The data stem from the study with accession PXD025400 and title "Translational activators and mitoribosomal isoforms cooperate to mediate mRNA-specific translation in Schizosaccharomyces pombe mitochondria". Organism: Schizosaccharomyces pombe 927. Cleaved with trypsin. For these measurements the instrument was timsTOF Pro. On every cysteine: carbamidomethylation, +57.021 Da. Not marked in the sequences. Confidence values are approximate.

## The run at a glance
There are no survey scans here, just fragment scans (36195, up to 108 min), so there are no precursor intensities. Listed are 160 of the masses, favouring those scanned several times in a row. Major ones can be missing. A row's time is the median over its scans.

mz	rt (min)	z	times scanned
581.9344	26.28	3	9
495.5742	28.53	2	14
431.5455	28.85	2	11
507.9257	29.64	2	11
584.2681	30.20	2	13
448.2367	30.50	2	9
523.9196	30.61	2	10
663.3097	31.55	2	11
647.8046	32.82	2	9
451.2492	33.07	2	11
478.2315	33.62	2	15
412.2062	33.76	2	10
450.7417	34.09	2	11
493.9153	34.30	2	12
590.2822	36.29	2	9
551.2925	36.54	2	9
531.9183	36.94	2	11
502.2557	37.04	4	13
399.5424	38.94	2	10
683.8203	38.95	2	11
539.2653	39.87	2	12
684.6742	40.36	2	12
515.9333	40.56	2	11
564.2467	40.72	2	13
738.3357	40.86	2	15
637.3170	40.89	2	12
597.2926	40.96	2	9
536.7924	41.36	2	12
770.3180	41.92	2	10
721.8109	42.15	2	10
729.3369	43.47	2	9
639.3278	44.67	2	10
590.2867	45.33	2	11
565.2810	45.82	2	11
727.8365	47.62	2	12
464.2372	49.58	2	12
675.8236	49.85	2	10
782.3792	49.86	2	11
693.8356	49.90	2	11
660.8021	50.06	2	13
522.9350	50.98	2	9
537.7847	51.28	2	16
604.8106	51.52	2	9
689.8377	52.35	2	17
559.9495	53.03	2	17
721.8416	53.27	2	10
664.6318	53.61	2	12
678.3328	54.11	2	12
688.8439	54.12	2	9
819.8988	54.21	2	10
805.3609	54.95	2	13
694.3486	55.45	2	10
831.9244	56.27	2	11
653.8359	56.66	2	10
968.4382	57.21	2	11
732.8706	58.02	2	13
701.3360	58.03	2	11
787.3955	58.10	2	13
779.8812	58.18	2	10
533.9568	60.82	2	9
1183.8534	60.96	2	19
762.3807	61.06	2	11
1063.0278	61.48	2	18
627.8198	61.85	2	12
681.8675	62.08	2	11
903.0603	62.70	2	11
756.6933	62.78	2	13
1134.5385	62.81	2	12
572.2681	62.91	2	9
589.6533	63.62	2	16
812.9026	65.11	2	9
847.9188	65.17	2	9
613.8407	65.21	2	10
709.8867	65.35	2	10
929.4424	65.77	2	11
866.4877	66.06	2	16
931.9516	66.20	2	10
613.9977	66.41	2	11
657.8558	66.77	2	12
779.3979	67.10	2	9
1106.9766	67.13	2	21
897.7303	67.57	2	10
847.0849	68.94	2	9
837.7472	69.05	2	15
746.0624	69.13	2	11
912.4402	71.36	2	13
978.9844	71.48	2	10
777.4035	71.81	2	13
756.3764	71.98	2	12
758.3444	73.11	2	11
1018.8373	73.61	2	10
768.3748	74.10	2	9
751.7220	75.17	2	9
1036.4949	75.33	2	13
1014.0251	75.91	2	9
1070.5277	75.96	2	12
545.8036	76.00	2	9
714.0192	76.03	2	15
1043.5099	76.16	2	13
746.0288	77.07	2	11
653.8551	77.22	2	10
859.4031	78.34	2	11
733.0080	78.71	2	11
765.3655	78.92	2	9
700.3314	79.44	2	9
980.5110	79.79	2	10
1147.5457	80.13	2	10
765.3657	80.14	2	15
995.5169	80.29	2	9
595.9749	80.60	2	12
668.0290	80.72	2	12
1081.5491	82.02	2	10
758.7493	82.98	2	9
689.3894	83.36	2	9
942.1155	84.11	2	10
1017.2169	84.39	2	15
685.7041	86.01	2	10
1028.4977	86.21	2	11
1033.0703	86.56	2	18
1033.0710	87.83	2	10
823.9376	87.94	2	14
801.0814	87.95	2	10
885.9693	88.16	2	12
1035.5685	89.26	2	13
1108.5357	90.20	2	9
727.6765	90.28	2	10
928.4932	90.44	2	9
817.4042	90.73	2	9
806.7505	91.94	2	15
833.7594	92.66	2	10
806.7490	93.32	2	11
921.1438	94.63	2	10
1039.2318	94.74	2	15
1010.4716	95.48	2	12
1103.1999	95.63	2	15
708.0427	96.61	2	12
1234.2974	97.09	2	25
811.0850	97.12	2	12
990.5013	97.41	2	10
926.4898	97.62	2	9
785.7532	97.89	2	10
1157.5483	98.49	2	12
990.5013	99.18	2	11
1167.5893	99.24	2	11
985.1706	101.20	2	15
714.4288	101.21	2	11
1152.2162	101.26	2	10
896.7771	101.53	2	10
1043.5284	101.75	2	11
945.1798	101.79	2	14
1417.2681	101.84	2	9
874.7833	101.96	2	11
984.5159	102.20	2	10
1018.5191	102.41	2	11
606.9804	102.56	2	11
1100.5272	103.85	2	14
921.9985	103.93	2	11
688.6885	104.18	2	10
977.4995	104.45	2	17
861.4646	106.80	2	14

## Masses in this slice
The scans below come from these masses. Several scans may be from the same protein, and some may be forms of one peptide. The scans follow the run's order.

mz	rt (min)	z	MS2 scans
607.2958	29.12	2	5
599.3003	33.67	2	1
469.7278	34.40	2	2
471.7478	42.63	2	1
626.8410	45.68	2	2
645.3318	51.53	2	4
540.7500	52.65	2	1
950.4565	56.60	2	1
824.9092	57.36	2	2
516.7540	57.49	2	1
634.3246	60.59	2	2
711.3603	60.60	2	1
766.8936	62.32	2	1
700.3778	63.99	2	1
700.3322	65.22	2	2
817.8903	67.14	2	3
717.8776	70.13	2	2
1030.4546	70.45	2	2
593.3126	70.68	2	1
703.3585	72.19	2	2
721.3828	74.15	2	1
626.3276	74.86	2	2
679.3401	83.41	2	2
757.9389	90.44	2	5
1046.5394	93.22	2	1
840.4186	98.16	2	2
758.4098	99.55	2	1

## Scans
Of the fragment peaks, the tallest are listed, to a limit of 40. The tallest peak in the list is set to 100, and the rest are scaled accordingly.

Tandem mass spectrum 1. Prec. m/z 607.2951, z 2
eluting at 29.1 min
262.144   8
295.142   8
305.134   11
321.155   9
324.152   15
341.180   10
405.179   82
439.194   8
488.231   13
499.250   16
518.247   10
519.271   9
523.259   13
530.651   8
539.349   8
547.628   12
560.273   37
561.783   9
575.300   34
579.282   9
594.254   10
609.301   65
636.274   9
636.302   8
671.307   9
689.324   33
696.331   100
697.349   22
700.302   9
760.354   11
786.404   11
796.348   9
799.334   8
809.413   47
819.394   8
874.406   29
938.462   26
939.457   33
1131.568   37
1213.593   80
Best candidate: M[Oxidation]KEISPSYSR
Match confidence: fairly confident
From: PIGF/3-ketodihydrosphingosine reductase fusion protein (SPCC1450.15, Q9Y7P2)
Identified fragments:
  341.18 b3-64
  405.18 b3
  575.30 parent-64^2+
  609.30 y5
  696.33 y6
  809.41 y7
  938.46 y8
  1213.59 parent

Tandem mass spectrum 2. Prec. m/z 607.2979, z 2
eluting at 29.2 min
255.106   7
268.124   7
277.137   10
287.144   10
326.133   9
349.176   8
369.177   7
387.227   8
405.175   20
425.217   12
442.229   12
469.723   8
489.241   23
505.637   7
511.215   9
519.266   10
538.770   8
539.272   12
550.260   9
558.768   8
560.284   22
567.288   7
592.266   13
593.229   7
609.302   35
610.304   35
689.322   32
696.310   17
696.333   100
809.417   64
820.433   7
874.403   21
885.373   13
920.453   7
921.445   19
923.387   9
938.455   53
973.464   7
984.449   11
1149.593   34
The same precursor as scan 1 and at about the same time. Recurring here: that scan's b3, y5, y6, y7 and y8.
Best candidate: M[Oxidation]KEISPSYSR
Match confidence: confident
From: PIGF/3-ketodihydrosphingosine reductase fusion protein (SPCC1450.15, Q9Y7P2)
Identified fragments:
  405.18 b3
  425.22 y3
  592.27 y5-17
  609.30 y5
  696.33 y6
  809.42 y7
  920.45 y8-18
  921.45 y8-17
  938.46 y8

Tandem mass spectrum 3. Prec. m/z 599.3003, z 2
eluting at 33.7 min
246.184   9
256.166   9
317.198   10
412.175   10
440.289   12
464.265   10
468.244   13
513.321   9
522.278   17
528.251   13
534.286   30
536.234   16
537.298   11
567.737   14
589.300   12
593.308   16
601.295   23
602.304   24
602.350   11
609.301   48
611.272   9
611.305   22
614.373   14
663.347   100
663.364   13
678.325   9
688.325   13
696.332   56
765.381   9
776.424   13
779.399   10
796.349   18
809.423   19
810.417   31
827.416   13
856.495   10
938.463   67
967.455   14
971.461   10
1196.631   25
Compared with scan 1, this peptide measures about 15.99 Da lighter. The peaks in common include scan 1's y5, y6, y7 and y8.
Best candidate: MKEISPSYSR
Match confidence: fairly confident
From: PIGF/3-ketodihydrosphingosine reductase fusion protein (SPCC1450.15, Q9Y7P2)
Identified fragments:
  589.30 b5
  609.30 y5
  678.33 y6-18
  696.33 y6
  809.42 y7
  938.46 y8

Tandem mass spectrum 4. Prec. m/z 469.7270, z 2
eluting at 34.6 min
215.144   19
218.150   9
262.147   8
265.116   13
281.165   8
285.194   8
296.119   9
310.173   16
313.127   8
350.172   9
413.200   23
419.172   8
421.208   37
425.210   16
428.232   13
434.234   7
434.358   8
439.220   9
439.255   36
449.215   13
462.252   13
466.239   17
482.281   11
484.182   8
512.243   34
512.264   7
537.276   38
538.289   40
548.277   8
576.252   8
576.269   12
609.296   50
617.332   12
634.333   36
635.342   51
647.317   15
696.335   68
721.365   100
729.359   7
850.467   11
Against scan 2, the neutral mass is about 275.14 Da lighter. Shared peaks include scan 2's y3, y5 and y6.
Best candidate: EISPSYSR
Match confidence: fairly confident
From: PIGF/3-ketodihydrosphingosine reductase fusion protein (SPCC1450.15, Q9Y7P2)
Identified fragments:
  262.15 y2
  425.21 y3
  512.24 y4
  609.30 y5
  696.34 y6

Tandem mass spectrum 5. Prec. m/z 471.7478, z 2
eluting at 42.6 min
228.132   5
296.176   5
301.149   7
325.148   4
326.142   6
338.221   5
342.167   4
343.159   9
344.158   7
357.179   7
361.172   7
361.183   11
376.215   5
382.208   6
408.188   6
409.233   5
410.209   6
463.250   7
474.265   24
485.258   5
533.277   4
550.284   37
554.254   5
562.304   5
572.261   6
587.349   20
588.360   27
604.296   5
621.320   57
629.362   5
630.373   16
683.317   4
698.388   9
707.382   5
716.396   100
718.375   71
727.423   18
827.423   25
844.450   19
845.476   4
Best candidate: [Gln->pyro-Glu]-QLPASSTQK
Match confidence: confident
From: MICOS complex subunit mic10 (mic10, Q9HFF0)
Identified fragments:
  343.16 internal PASS
  376.22 y3
  463.25 y4
  550.28 y5
  604.30 y6-17
  621.32 y6
  718.38 y7

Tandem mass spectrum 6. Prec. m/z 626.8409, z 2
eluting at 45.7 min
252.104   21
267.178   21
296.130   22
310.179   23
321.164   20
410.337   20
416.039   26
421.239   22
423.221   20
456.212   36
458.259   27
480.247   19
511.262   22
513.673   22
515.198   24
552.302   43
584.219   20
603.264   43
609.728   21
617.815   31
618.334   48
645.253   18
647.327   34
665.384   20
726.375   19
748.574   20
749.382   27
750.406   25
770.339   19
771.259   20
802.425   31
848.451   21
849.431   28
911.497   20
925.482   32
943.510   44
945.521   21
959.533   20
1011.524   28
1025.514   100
Best candidate: KVTGSDLEIYK
Match confidence: fairly confident
From: Glutamate--tRNA ligase, mitochondrial (mse1, Q9HDX9)
Identified fragments:
  310.18 y2
  552.30 y4
  618.33 parent-17^2+
  665.38 y5
  849.43 y7-18
  943.51 b9
  1025.51 y9

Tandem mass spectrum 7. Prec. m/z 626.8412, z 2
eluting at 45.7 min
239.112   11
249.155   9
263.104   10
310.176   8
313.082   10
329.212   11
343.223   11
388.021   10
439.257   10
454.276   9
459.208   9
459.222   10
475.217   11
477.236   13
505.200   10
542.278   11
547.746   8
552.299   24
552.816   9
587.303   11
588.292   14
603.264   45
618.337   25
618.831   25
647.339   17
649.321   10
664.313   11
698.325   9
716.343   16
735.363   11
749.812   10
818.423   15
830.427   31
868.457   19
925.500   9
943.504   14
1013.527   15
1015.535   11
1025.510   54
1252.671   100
Same precursor as scan 6 and at about the same time. Shared peaks include scan 6's b9, y2, y4 and y9.
Best candidate: KVTGSDLEIYK
Match confidence: confident
From: Glutamate--tRNA ligase, mitochondrial (mse1, Q9HDX9)
Identified fragments:
  310.18 y2
  329.21 b3
  552.30 y4
  588.29 b6
  618.34 parent-17^2+
  830.43 b8
  925.50 b9-18
  943.50 b9
  1025.51 y9
  1252.67 parent

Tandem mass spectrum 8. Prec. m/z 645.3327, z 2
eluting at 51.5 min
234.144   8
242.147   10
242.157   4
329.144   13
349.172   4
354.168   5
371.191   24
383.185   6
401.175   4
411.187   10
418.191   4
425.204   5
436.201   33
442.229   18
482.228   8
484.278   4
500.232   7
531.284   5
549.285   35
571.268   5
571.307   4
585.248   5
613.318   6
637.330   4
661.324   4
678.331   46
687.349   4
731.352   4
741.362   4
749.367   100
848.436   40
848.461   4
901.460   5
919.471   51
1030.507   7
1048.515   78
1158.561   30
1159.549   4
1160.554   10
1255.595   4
Best candidate: LQEAVAELSDSK
Match confidence: confident
From: PIGF/3-ketodihydrosphingosine reductase fusion protein (SPCC1450.15, Q9Y7P2)
Identified fragments:
  234.14 y2
  242.15 b2
  329.14 internal QEA
  349.17 y3
  354.17 b3-17
  371.19 b3
  418.19 y4-18
  425.20 b4-17
  436.20 y4
  442.23 b4
  549.29 y5
  678.33 y6
  731.35 y7-18
  749.37 y7
  848.44 y8
  901.46 y9-18
  919.47 y9
  1030.51 y10-18
  1048.52 y10
  1158.56 y11-18
  1159.55 y11-17

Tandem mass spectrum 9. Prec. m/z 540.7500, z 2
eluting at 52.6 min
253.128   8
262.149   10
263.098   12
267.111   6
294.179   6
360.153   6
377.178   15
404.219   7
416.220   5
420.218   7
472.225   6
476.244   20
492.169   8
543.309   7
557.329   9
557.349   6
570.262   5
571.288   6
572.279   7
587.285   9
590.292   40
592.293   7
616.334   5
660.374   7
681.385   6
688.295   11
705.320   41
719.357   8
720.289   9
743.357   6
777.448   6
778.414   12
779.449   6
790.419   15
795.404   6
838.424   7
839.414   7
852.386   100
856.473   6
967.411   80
Best candidate: IDFDNVDSR
Match confidence: confident
From: AB hydrolase superfamily protein C4A8.06c (SPAC4A8.06c, O14158)
Identified fragments:
  262.15 y2
  360.15 y3-17
  377.18 y3
  476.24 y4
  492.17 internal DFDN
  572.28 y5-18
  590.29 y5
  688.30 y6-17
  705.32 y6
  852.39 y7
  967.41 y8

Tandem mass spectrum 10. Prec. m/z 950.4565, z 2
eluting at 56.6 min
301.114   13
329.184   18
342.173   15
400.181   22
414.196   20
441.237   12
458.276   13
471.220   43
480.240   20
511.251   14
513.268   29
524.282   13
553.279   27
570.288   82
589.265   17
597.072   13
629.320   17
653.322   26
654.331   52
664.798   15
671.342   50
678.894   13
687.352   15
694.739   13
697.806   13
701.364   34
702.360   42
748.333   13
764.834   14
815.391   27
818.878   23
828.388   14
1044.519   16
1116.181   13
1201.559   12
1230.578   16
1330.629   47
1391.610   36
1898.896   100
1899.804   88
Best candidate: EVNQVTGEDLNPDQVSR
Match confidence: fairly confident
From: Pre-mRNA-splicing factor ATP-dependent RNA helicase prp22 (prp22, O42643)
Identified fragments:
  329.18 internal QVT
  471.22 b4
  570.29 b5
  653.32 b6-18
  671.34 b6
  701.36 y6
  815.39 y7
  1330.63 y12

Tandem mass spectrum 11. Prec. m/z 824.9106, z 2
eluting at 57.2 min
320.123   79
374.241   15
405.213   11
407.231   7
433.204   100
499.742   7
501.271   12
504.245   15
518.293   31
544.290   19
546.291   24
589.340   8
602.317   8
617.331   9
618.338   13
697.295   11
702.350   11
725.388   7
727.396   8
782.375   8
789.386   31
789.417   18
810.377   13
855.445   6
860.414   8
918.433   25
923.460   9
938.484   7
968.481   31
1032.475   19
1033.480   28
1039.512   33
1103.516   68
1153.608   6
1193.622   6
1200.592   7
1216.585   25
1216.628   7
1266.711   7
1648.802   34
Best candidate: GDFLIANESTGHLM[Oxidation]K
Match confidence: confident
From: PIGF/3-ketodihydrosphingosine reductase fusion protein (SPCC1450.15, Q9Y7P2)
Identified fragments:
  320.12 b3
  374.24 internal FLI
  405.21 a4
  407.23 y3
  433.20 b4
  518.29 a5
  544.29 y4
  546.29 b5
  617.33 b6
  702.35 y6
  725.39 y7-64
  789.39 y7
  860.41 b8
  918.43 y8
  968.48 y9-64
  1032.48 y9
  1039.51 y10-64
  1103.52 y10
  1216.59 y11
  1648.80 parent

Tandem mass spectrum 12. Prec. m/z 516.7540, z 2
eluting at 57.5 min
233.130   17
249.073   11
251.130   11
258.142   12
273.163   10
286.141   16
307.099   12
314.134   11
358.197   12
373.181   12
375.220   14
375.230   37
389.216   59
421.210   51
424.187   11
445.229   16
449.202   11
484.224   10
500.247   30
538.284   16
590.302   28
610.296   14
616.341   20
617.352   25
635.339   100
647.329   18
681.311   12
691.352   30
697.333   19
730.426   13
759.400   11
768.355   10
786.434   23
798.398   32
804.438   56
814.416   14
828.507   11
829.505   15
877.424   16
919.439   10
Best candidate: FSYPYKEV
Match confidence: confident
From: Mitochondrial genome maintenance protein mgm101 (mgm101, O14354)
Identified fragments:
  358.20 y3-17
  375.22 y3
  389.22 internal PYK
  421.21 internal YKE
  424.19 internal YPY
  449.20 b7-18^2+
  538.28 y4
  635.34 y5
  798.40 y6

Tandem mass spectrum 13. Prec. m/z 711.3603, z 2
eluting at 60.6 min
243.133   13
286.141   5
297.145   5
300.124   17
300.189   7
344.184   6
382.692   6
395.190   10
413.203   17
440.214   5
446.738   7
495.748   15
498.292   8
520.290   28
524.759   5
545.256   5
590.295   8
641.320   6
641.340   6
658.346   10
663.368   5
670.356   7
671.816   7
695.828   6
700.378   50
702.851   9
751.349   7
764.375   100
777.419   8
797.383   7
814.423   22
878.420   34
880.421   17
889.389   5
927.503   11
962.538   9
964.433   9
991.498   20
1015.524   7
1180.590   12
Best candidate: LETSLNPM[Oxidation]PTFR
Match confidence: confident
From: Inositol phosphorylceramide synthase catalytic subunit aur1 (aur1, Q10142)
Identified fragments:
  243.13 b2
  344.18 b3
  382.69 y6^2+
  413.20 b4-18
  520.29 y4
  590.30 y10^2+
  641.32 b6-17
  658.35 b6
  700.38 y6-64
  702.85 parent-17^2+
  764.38 y6
  814.42 y7-64
  878.42 y7
  927.50 y8-64
  991.50 y8

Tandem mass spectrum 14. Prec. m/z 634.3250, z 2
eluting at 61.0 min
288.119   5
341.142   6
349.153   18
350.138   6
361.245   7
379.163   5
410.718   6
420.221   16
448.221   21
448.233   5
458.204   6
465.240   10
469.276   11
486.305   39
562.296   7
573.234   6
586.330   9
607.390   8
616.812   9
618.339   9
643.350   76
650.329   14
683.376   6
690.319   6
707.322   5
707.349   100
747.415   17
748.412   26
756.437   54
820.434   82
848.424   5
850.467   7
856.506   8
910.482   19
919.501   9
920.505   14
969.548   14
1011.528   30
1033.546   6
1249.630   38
Best candidate: SFNVIGSM[Oxidation]QLR
Match confidence: confident
From: PIGF/3-ketodihydrosphingosine reductase fusion protein (SPCC1450.15, Q9Y7P2)
Identified fragments:
  349.15 b3
  410.72 y7^2+
  420.22 a4
  448.22 b4
  586.33 y5-64
  643.35 y6-64
  650.33 y5
  690.32 y6-17
  707.35 y6
  756.44 y7-64
  820.43 y7
  919.50 y8
  969.55 y9-64
  1033.55 y9

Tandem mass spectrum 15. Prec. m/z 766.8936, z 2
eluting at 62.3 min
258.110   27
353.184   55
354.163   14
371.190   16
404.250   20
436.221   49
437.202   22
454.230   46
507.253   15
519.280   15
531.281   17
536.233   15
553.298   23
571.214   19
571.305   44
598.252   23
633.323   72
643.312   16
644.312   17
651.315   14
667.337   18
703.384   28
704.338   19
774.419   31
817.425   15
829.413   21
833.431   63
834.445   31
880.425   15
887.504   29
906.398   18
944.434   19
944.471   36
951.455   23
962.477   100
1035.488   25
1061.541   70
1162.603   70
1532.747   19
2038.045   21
Best candidate: EQLTVESINDGISK
Match confidence: confident
From: AB hydrolase superfamily protein C4A8.06c (SPAC4A8.06c, O14158)
Identified fragments:
  258.11 b2
  353.18 b3-18
  354.16 b3-17
  371.19 b3
  404.25 y4
  454.23 b4-18
  519.28 y5
  531.28 y10^2+
  553.30 b5-18
  571.31 b5
  633.32 y6
  833.43 y8
  944.47 y9-18
  962.48 y9
  1061.54 y10
  1162.60 y11

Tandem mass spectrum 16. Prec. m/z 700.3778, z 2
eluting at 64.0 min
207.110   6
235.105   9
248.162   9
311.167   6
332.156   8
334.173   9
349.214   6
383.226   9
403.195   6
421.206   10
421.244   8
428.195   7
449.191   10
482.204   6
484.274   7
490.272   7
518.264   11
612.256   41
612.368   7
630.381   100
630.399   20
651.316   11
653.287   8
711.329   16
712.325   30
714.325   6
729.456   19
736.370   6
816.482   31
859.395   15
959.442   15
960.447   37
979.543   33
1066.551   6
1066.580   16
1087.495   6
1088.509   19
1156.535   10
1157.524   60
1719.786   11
Best candidate: AYVSYSVPIATTK
Match confidence: confident
From: Glutamate--tRNA ligase, mitochondrial (mse1, Q9HDX9)
Identified fragments:
  207.11 a2
  235.11 b2
  248.16 y2
  334.17 b3
  349.21 y3
  383.23 internal PIAT
  403.20 b4-18
  421.21 b4
  484.27 internal PIATT
  490.27 y9^2+
  612.37 y6-18
  630.38 y6
  653.29 b6-18
  729.46 y7
  816.48 y8
  979.54 y9
  1066.58 y10

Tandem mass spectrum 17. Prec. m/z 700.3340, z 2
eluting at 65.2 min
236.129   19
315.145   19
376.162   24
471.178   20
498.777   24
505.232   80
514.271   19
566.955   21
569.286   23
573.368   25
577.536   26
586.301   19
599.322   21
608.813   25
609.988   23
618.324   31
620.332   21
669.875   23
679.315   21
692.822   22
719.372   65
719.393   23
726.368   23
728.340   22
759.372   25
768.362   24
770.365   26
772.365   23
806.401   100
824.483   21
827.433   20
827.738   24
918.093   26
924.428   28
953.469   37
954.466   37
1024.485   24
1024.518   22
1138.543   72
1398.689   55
Best candidate: NFNAFSTLSNER
Match confidence: confident
From: Large ribosomal subunit protein eL13 (rpl13, O74175)
Identified fragments:
  376.16 b3
  505.23 y4
  618.32 y5
  719.37 y6
  806.40 y7
  953.47 y8
  954.47 y8 isotope
  1024.52 y9
  1138.54 y10

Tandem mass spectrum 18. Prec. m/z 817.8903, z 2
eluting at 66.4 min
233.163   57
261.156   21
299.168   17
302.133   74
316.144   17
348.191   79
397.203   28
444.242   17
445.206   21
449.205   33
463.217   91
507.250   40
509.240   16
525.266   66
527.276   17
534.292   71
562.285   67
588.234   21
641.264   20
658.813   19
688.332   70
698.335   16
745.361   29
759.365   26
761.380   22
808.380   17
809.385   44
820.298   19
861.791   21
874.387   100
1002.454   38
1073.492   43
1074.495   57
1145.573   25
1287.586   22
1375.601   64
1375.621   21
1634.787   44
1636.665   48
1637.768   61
Best candidate: FISDVAQDAYQYSK
Match confidence: confident
From: SAGA complex/transcription factor TFIID complex subunit Taf10 (taf10, O60171)
Identified fragments:
  233.16 a2
  261.16 b2
  299.17 internal VAQ
  302.13 internal SDV
  348.19 b3
  397.20 y3
  445.21 b4-18
  463.22 b4
  507.25 y4-18
  525.27 y4
  534.29 a5
  562.29 b5
  688.33 y5
  759.37 y6
  761.38 b7
  809.39 parent-17^2+
  874.39 y7
  1002.45 y8
  1073.49 y9
  1074.50 y9 isotope
  1287.59 y11

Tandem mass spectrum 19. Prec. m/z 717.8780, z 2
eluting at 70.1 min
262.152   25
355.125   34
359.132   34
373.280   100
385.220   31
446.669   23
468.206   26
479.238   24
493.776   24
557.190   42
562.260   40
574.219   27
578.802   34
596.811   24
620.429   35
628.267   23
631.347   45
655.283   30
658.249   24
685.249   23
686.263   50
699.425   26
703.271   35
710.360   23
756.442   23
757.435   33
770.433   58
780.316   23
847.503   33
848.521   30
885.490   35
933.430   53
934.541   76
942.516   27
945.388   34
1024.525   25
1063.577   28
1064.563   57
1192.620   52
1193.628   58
Best candidate: EIEESNNFVILK
Match confidence: fairly confident
From: Glutamate--tRNA ligase, mitochondrial (mse1, Q9HDX9)
Identified fragments:
  373.28 y3
  596.81 y10^2+
  847.50 y7
  934.54 y8
  945.39 b8-18
  1063.58 y9
  1192.62 y10
  1193.63 y10 isotope

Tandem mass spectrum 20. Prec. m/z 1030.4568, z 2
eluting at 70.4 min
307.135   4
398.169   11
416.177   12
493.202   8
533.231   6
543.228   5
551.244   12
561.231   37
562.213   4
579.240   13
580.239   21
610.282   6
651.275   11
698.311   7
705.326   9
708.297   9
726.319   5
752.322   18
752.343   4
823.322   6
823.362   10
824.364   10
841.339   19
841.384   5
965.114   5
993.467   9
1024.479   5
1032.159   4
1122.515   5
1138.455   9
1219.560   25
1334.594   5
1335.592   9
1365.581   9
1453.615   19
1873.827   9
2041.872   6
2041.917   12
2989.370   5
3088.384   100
Best candidate: GEQTYFDPEGIATASEGCK
Match confidence: confident
From: Mitochondrial genome maintenance protein mgm101 (mgm101, O14354)
Identified fragments:
  398.17 b4-18
  416.18 b4
  493.20 y4
  551.24 a5
  561.23 b5-18
  562.21 b5-17
  579.24 b5
  580.24 y5
  610.28 y12^2+
  651.28 y6
  698.31 a6
  708.30 b6-18
  726.32 b6
  752.32 y7
  823.32 b7-18
  823.36 y8
  841.34 b7
  993.47 y10
  1122.52 y11
  1219.56 y12
  1334.59 y13
  1335.59 y13 isotope
  1873.83 y17

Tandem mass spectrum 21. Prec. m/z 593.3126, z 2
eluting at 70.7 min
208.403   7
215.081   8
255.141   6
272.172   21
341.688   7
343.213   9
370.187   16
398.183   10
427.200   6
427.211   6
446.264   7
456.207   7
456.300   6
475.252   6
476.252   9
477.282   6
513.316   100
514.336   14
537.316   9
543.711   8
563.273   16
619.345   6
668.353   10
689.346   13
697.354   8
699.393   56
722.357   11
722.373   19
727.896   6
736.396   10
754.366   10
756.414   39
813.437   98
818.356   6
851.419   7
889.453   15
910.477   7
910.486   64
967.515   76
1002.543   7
Best candidate: AFGPGGWGLAPR
Match confidence: confident
From: Mitochondrial genome maintenance protein mgm101 (mgm101, O14354)
Identified fragments:
  255.14 y2-17
  272.17 y2
  341.69 y6-17^2+
  343.21 y3
  398.18 internal PGGW
  456.30 y4
  513.32 y5
  699.39 y6
  756.41 y7
  813.44 y8
  910.49 y9
  967.52 y10

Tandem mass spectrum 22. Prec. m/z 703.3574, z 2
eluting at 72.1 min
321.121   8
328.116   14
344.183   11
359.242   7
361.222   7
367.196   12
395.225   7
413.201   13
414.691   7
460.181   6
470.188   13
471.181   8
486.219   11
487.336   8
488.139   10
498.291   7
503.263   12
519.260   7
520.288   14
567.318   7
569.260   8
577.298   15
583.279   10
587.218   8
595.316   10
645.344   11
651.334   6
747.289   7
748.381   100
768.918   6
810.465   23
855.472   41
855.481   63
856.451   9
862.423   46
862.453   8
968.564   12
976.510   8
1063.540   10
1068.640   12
Against scan 13, this peptide measures about 16.01 Da lighter. The peaks in common include that scan's b3 and y4. Moved by the same mass: that scan's y6 to 748.38, y7 to 862.42.
Best candidate: LETSLNPMPTFR
Match confidence: fairly confident
From: Inositol phosphorylceramide synthase catalytic subunit aur1 (aur1, Q10142)
Identified fragments:
  344.18 b3
  413.20 b4-18
  503.26 y4-17
  520.29 y4
  651.33 y5
  748.38 y6
  862.42 y7

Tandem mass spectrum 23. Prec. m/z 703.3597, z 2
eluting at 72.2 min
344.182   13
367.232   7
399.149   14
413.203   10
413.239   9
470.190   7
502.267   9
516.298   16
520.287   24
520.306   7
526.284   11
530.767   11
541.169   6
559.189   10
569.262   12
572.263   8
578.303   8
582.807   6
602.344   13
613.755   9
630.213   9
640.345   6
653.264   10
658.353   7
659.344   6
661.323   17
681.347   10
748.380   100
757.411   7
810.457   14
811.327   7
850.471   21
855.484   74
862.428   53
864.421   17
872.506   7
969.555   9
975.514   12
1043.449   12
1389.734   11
Same precursor as scan 22 and at about the same time. Recurring here: that scan's b3, y4, y6 and y7.
Best candidate: LETSLNPMPTFR
Match confidence: fairly confident
From: Inositol phosphorylceramide synthase catalytic subunit aur1 (aur1, Q10142)
Identified fragments:
  344.18 b3
  413.20 b4-18
  502.27 y4-18
  520.29 y4
  526.28 b5-18
  658.35 b6
  748.38 y6
  862.43 y7
  975.51 y8

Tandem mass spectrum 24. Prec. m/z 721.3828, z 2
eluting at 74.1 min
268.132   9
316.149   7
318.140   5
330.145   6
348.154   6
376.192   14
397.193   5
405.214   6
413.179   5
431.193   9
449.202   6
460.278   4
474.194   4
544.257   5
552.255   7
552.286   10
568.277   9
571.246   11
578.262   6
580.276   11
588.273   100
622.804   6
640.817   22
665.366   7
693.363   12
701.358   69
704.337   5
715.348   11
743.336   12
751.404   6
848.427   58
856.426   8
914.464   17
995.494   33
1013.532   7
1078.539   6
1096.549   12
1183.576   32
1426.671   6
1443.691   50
Best candidate: LDSLVYQYALEK
Match confidence: fairly confident
From: PIGF/3-ketodihydrosphingosine reductase fusion protein (SPCC1450.15, Q9Y7P2)
Identified fragments:
  316.15 b3
  460.28 y4
  751.40 y6
  914.46 y7
  1013.53 y8
Probable co-eluting peptide: YPSTFFLPDNSR (2+, m/z 722.35): b3 348.15, y3 376.19, b4 449.20, y5 588.27, y6 701.36, b6 743.34, y7 848.43, b7 856.43, y8 995.49, y9 1096.55, y10 1183.58

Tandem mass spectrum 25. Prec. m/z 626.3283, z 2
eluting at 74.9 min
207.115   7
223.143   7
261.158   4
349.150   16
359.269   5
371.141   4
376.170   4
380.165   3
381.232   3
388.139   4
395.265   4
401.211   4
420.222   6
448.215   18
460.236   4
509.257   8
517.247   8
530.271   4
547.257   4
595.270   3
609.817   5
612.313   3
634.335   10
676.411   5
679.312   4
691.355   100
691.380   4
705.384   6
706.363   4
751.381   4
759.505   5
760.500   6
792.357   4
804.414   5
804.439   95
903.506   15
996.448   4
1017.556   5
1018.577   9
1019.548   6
Compared with scan 14, this peptide measures about 15.99 Da lighter. The peaks in common include that scan's b3 and b4. Moved by the same mass: that scan's y5 to 634.34, y6 to 691.36, y7 to 804.44, y8 to 903.51, y9 to 1017.56.
Best candidate: SFNVIGSMQLR
Match confidence: confident
From: PIGF/3-ketodihydrosphingosine reductase fusion protein (SPCC1450.15, Q9Y7P2)
Identified fragments:
  207.12 a2
  349.15 b3
  420.22 a4
  448.22 b4
  530.27 y4-17
  634.34 y5
  691.36 y6
  804.44 y7
  903.51 y8
  1017.56 y9

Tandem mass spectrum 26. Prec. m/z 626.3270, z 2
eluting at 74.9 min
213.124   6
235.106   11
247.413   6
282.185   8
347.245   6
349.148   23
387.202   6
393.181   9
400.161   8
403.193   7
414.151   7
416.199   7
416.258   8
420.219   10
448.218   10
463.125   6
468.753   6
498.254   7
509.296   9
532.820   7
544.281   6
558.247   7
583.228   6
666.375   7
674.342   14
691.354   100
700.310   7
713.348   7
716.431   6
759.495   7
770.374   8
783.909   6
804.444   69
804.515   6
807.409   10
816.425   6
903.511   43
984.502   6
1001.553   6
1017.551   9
The same precursor as scan 25 and at about the same time. Recurring here: scan 25's b3, b4, y6, y7, y8 and y9.
Best candidate: SFNVIGSMQLR
Match confidence: confident
From: PIGF/3-ketodihydrosphingosine reductase fusion protein (SPCC1450.15, Q9Y7P2)
Identified fragments:
  235.11 b2
  349.15 b3
  416.26 y3
  448.22 b4
  544.28 b5-17
  674.34 y6-17
  691.35 y6
  804.44 y7
  903.51 y8
  1017.55 y9

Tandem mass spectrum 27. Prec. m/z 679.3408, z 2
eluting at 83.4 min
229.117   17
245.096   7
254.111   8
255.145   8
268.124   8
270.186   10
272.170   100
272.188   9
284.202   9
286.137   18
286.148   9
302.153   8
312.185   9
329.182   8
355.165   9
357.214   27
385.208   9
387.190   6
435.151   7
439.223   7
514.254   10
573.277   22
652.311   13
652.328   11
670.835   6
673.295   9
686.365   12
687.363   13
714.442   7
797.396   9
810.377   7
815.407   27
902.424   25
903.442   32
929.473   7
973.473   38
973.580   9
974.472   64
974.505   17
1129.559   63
Best candidate: DLGVASELWDPR
Match confidence: confident
From: Mitochondrial genome maintenance protein mgm101 (mgm101, O14354)
Identified fragments:
  229.12 b2
  255.15 y2-17
  268.12 b3-18
  272.17 y2
  286.14 b3
  357.21 a4
  385.21 b4
  387.19 internal VASE
  573.28 y4
  670.84 parent-17^2+
  686.37 y5
  797.40 y6-18
  815.41 y6
  902.42 y7
  973.47 y8
  1129.56 y10

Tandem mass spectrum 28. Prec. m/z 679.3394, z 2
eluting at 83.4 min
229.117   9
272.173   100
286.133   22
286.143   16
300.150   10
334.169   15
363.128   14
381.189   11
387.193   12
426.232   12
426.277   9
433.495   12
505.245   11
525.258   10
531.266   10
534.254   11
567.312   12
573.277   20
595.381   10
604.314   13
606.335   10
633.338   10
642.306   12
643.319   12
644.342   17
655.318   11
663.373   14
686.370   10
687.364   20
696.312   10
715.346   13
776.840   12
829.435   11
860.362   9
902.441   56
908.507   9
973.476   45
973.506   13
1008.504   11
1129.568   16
The same precursor as scan 27 and at about the same time. Shared peaks include scan 27's b2, b3, y2, y4, y5, y7, y8 and y10.
Best candidate: DLGVASELWDPR
Match confidence: confident
From: Mitochondrial genome maintenance protein mgm101 (mgm101, O14354)
Identified fragments:
  229.12 b2
  272.17 y2
  286.14 b3
  387.19 y3
  525.26 b6-18
  573.28 y4
  686.37 y5
  902.44 y7
  973.48 y8
  1129.57 y10

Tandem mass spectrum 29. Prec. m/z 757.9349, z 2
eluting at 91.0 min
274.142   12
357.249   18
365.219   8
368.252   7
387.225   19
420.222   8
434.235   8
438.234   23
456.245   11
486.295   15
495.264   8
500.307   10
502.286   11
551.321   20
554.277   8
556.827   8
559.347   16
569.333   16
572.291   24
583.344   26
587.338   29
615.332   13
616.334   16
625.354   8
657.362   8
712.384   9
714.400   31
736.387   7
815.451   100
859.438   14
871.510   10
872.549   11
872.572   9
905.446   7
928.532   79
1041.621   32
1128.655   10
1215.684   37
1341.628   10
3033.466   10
Best candidate: SLVSSLITVEELPK
Match confidence: confident
From: Glutamate--tRNA ligase, mitochondrial (mse1, Q9HDX9)
Identified fragments:
  274.14 internal VSS
  357.25 y3
  387.23 b4
  456.25 b5-18
  486.30 y4
  559.35 a6
  569.33 b6-18
  587.34 b6
  615.33 y5
  714.40 y6
  815.45 y7
  928.53 y8
  1041.62 y9
  1128.66 y10
  1215.68 y11

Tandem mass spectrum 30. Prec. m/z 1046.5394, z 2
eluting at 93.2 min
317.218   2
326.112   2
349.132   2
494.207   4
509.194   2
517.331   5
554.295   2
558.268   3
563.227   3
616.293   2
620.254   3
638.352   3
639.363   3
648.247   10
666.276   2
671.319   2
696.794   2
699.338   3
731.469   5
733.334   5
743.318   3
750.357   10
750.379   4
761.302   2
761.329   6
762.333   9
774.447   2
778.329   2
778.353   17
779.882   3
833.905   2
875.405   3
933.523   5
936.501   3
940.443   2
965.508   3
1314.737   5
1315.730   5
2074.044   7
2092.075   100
Best candidate: YGLCGNLPGGGISDTISLLGK
Match confidence: fairly confident
From: Glutamate--tRNA ligase, mitochondrial (mse1, Q9HDX9)
Identified fragments:
  317.22 y3
  494.21 b4
  517.33 y5
  648.25 b6-17
  731.47 y7
  750.36 a7
  761.33 b7-17
  778.35 b7
  875.41 b8
  933.52 y9
  936.50 y19^2+
  1314.74 y14
  1315.73 y14 isotope
  2092.08 parent

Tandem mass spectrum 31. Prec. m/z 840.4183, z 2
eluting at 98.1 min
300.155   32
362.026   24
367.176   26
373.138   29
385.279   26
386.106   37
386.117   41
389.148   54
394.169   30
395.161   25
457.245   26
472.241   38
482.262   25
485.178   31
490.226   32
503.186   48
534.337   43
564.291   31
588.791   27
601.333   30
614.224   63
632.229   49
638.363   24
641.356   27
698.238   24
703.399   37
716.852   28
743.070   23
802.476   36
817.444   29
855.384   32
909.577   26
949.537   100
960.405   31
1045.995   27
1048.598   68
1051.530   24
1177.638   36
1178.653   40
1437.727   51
Best candidate: ENCVEVFVENVLTK
Match confidence: fairly confident
From: Mitochondrial genome maintenance protein mgm101 (mgm101, O14354)
Identified fragments:
  386.12 b3-18
  389.15 internal CVE
  485.18 b4-18
  490.23 internal FVEN
  503.19 b4
  614.22 b5-18
  632.23 b5
  703.40 y6
  802.48 y7
  949.54 y8
  960.41 b8-17
  1048.60 y9
  1177.64 y10

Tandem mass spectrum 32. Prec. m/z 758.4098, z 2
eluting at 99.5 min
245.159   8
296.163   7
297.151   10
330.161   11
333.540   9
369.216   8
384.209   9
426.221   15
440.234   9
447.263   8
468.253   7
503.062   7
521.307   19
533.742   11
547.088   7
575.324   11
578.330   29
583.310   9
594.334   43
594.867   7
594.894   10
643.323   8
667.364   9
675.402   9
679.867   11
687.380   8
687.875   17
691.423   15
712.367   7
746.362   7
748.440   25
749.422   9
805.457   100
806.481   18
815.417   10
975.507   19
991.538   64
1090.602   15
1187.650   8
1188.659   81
Best candidate: AAWPVWGGLGFGLGK
Match confidence: confident
From: MICOS complex subunit mic10 (mic10, Q9HFF0)
Identified fragments:
  426.22 b4
  521.31 y5
  578.33 y6
  594.33 y12^2+
  687.38 y13^2+
  691.42 y7
  748.44 y8
  805.46 y9
  991.54 y10
  1090.60 y11
  1187.65 y12

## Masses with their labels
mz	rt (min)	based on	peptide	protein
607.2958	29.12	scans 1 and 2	M[Oxidation]KEISPSYSR	SPCC1450.15
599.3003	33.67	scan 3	MKEISPSYSR	SPCC1450.15
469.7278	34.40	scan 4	EISPSYSR	SPCC1450.15
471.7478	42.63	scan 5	[Gln->pyro-Glu]-QLPASSTQK	mic10
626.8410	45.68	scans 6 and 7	KVTGSDLEIYK	mse1
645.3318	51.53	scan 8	LQEAVAELSDSK	SPCC1450.15
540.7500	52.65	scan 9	IDFDNVDSR	SPAC4A8.06c
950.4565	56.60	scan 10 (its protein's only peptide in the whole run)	EVNQVTGEDLNPDQVSR	prp22 (rests on one peptide)
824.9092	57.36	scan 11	GDFLIANESTGHLM[Oxidation]K	SPCC1450.15
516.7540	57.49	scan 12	FSYPYKEV	mgm101
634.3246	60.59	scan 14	SFNVIGSM[Oxidation]QLR	SPCC1450.15
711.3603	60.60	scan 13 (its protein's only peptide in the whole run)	LETSLNPM[Oxidation]PTFR	aur1 (rests on one peptide)
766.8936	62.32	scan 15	EQLTVESINDGISK	SPAC4A8.06c
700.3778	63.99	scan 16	AYVSYSVPIATTK	mse1
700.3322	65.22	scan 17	NFNAFSTLSNER	rpl13
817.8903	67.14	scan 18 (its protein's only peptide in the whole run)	FISDVAQDAYQYSK	taf10 (rests on one peptide)
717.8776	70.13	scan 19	EIEESNNFVILK	mse1
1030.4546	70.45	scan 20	GEQTYFDPEGIATASEGCK	mgm101
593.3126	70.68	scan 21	AFGPGGWGLAPR	mgm101
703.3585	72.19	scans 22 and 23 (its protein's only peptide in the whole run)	LETSLNPMPTFR	aur1 (rests on one peptide)
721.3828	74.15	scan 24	LDSLVYQYALEK	SPCC1450.15
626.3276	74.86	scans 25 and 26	SFNVIGSMQLR	SPCC1450.15
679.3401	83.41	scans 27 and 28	DLGVASELWDPR	mgm101
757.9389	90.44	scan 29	SLVSSLITVEELPK	mse1
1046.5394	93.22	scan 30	YGLCGNLPGGGISDTISLLGK	mse1
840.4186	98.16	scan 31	ENCVEVFVENVLTK	mgm101
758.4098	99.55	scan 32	AAWPVWGGLGFGLGK	mic10

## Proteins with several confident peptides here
- Scans 1, 2, 3, 4, 8, 11, 14, 24, 25 and 26: 6 peptides of PIGF/3-ketodihydrosphingosine reductase fusion protein (SPCC1450.15, Q9Y7P2). These scans cover residues 50-61, 137-146, 241-255, 288-299 and 435-445 of its 494 residues.
- Scans 5 and 32: 2 peptides of MICOS complex subunit mic10 (mic10, Q9HFF0). These scans cover residues 44-58 and 76-84 of its 86 residues.
- Scans 6, 7, 16, 19, 29 and 30: 5 peptides of Glutamate--tRNA ligase, mitochondrial (mse1, Q9HDX9). These scans cover residues 80-90, 134-146, 204-215, 425-438 and 481-501 of its 526 residues.
- Scans 9 and 15: 2 peptides of AB hydrolase superfamily protein C4A8.06c (SPAC4A8.06c, O14158). These scans cover residues 5-18 and 333-341 of its 578 residues.
- Scans 12, 20, 21, 27, 28 and 31: 5 peptides of Mitochondrial genome maintenance protein mgm101 (mgm101, O14354). These scans cover residues 151-162, 190-208, 218-229, 237-250 and 263-270 of its 270 residues.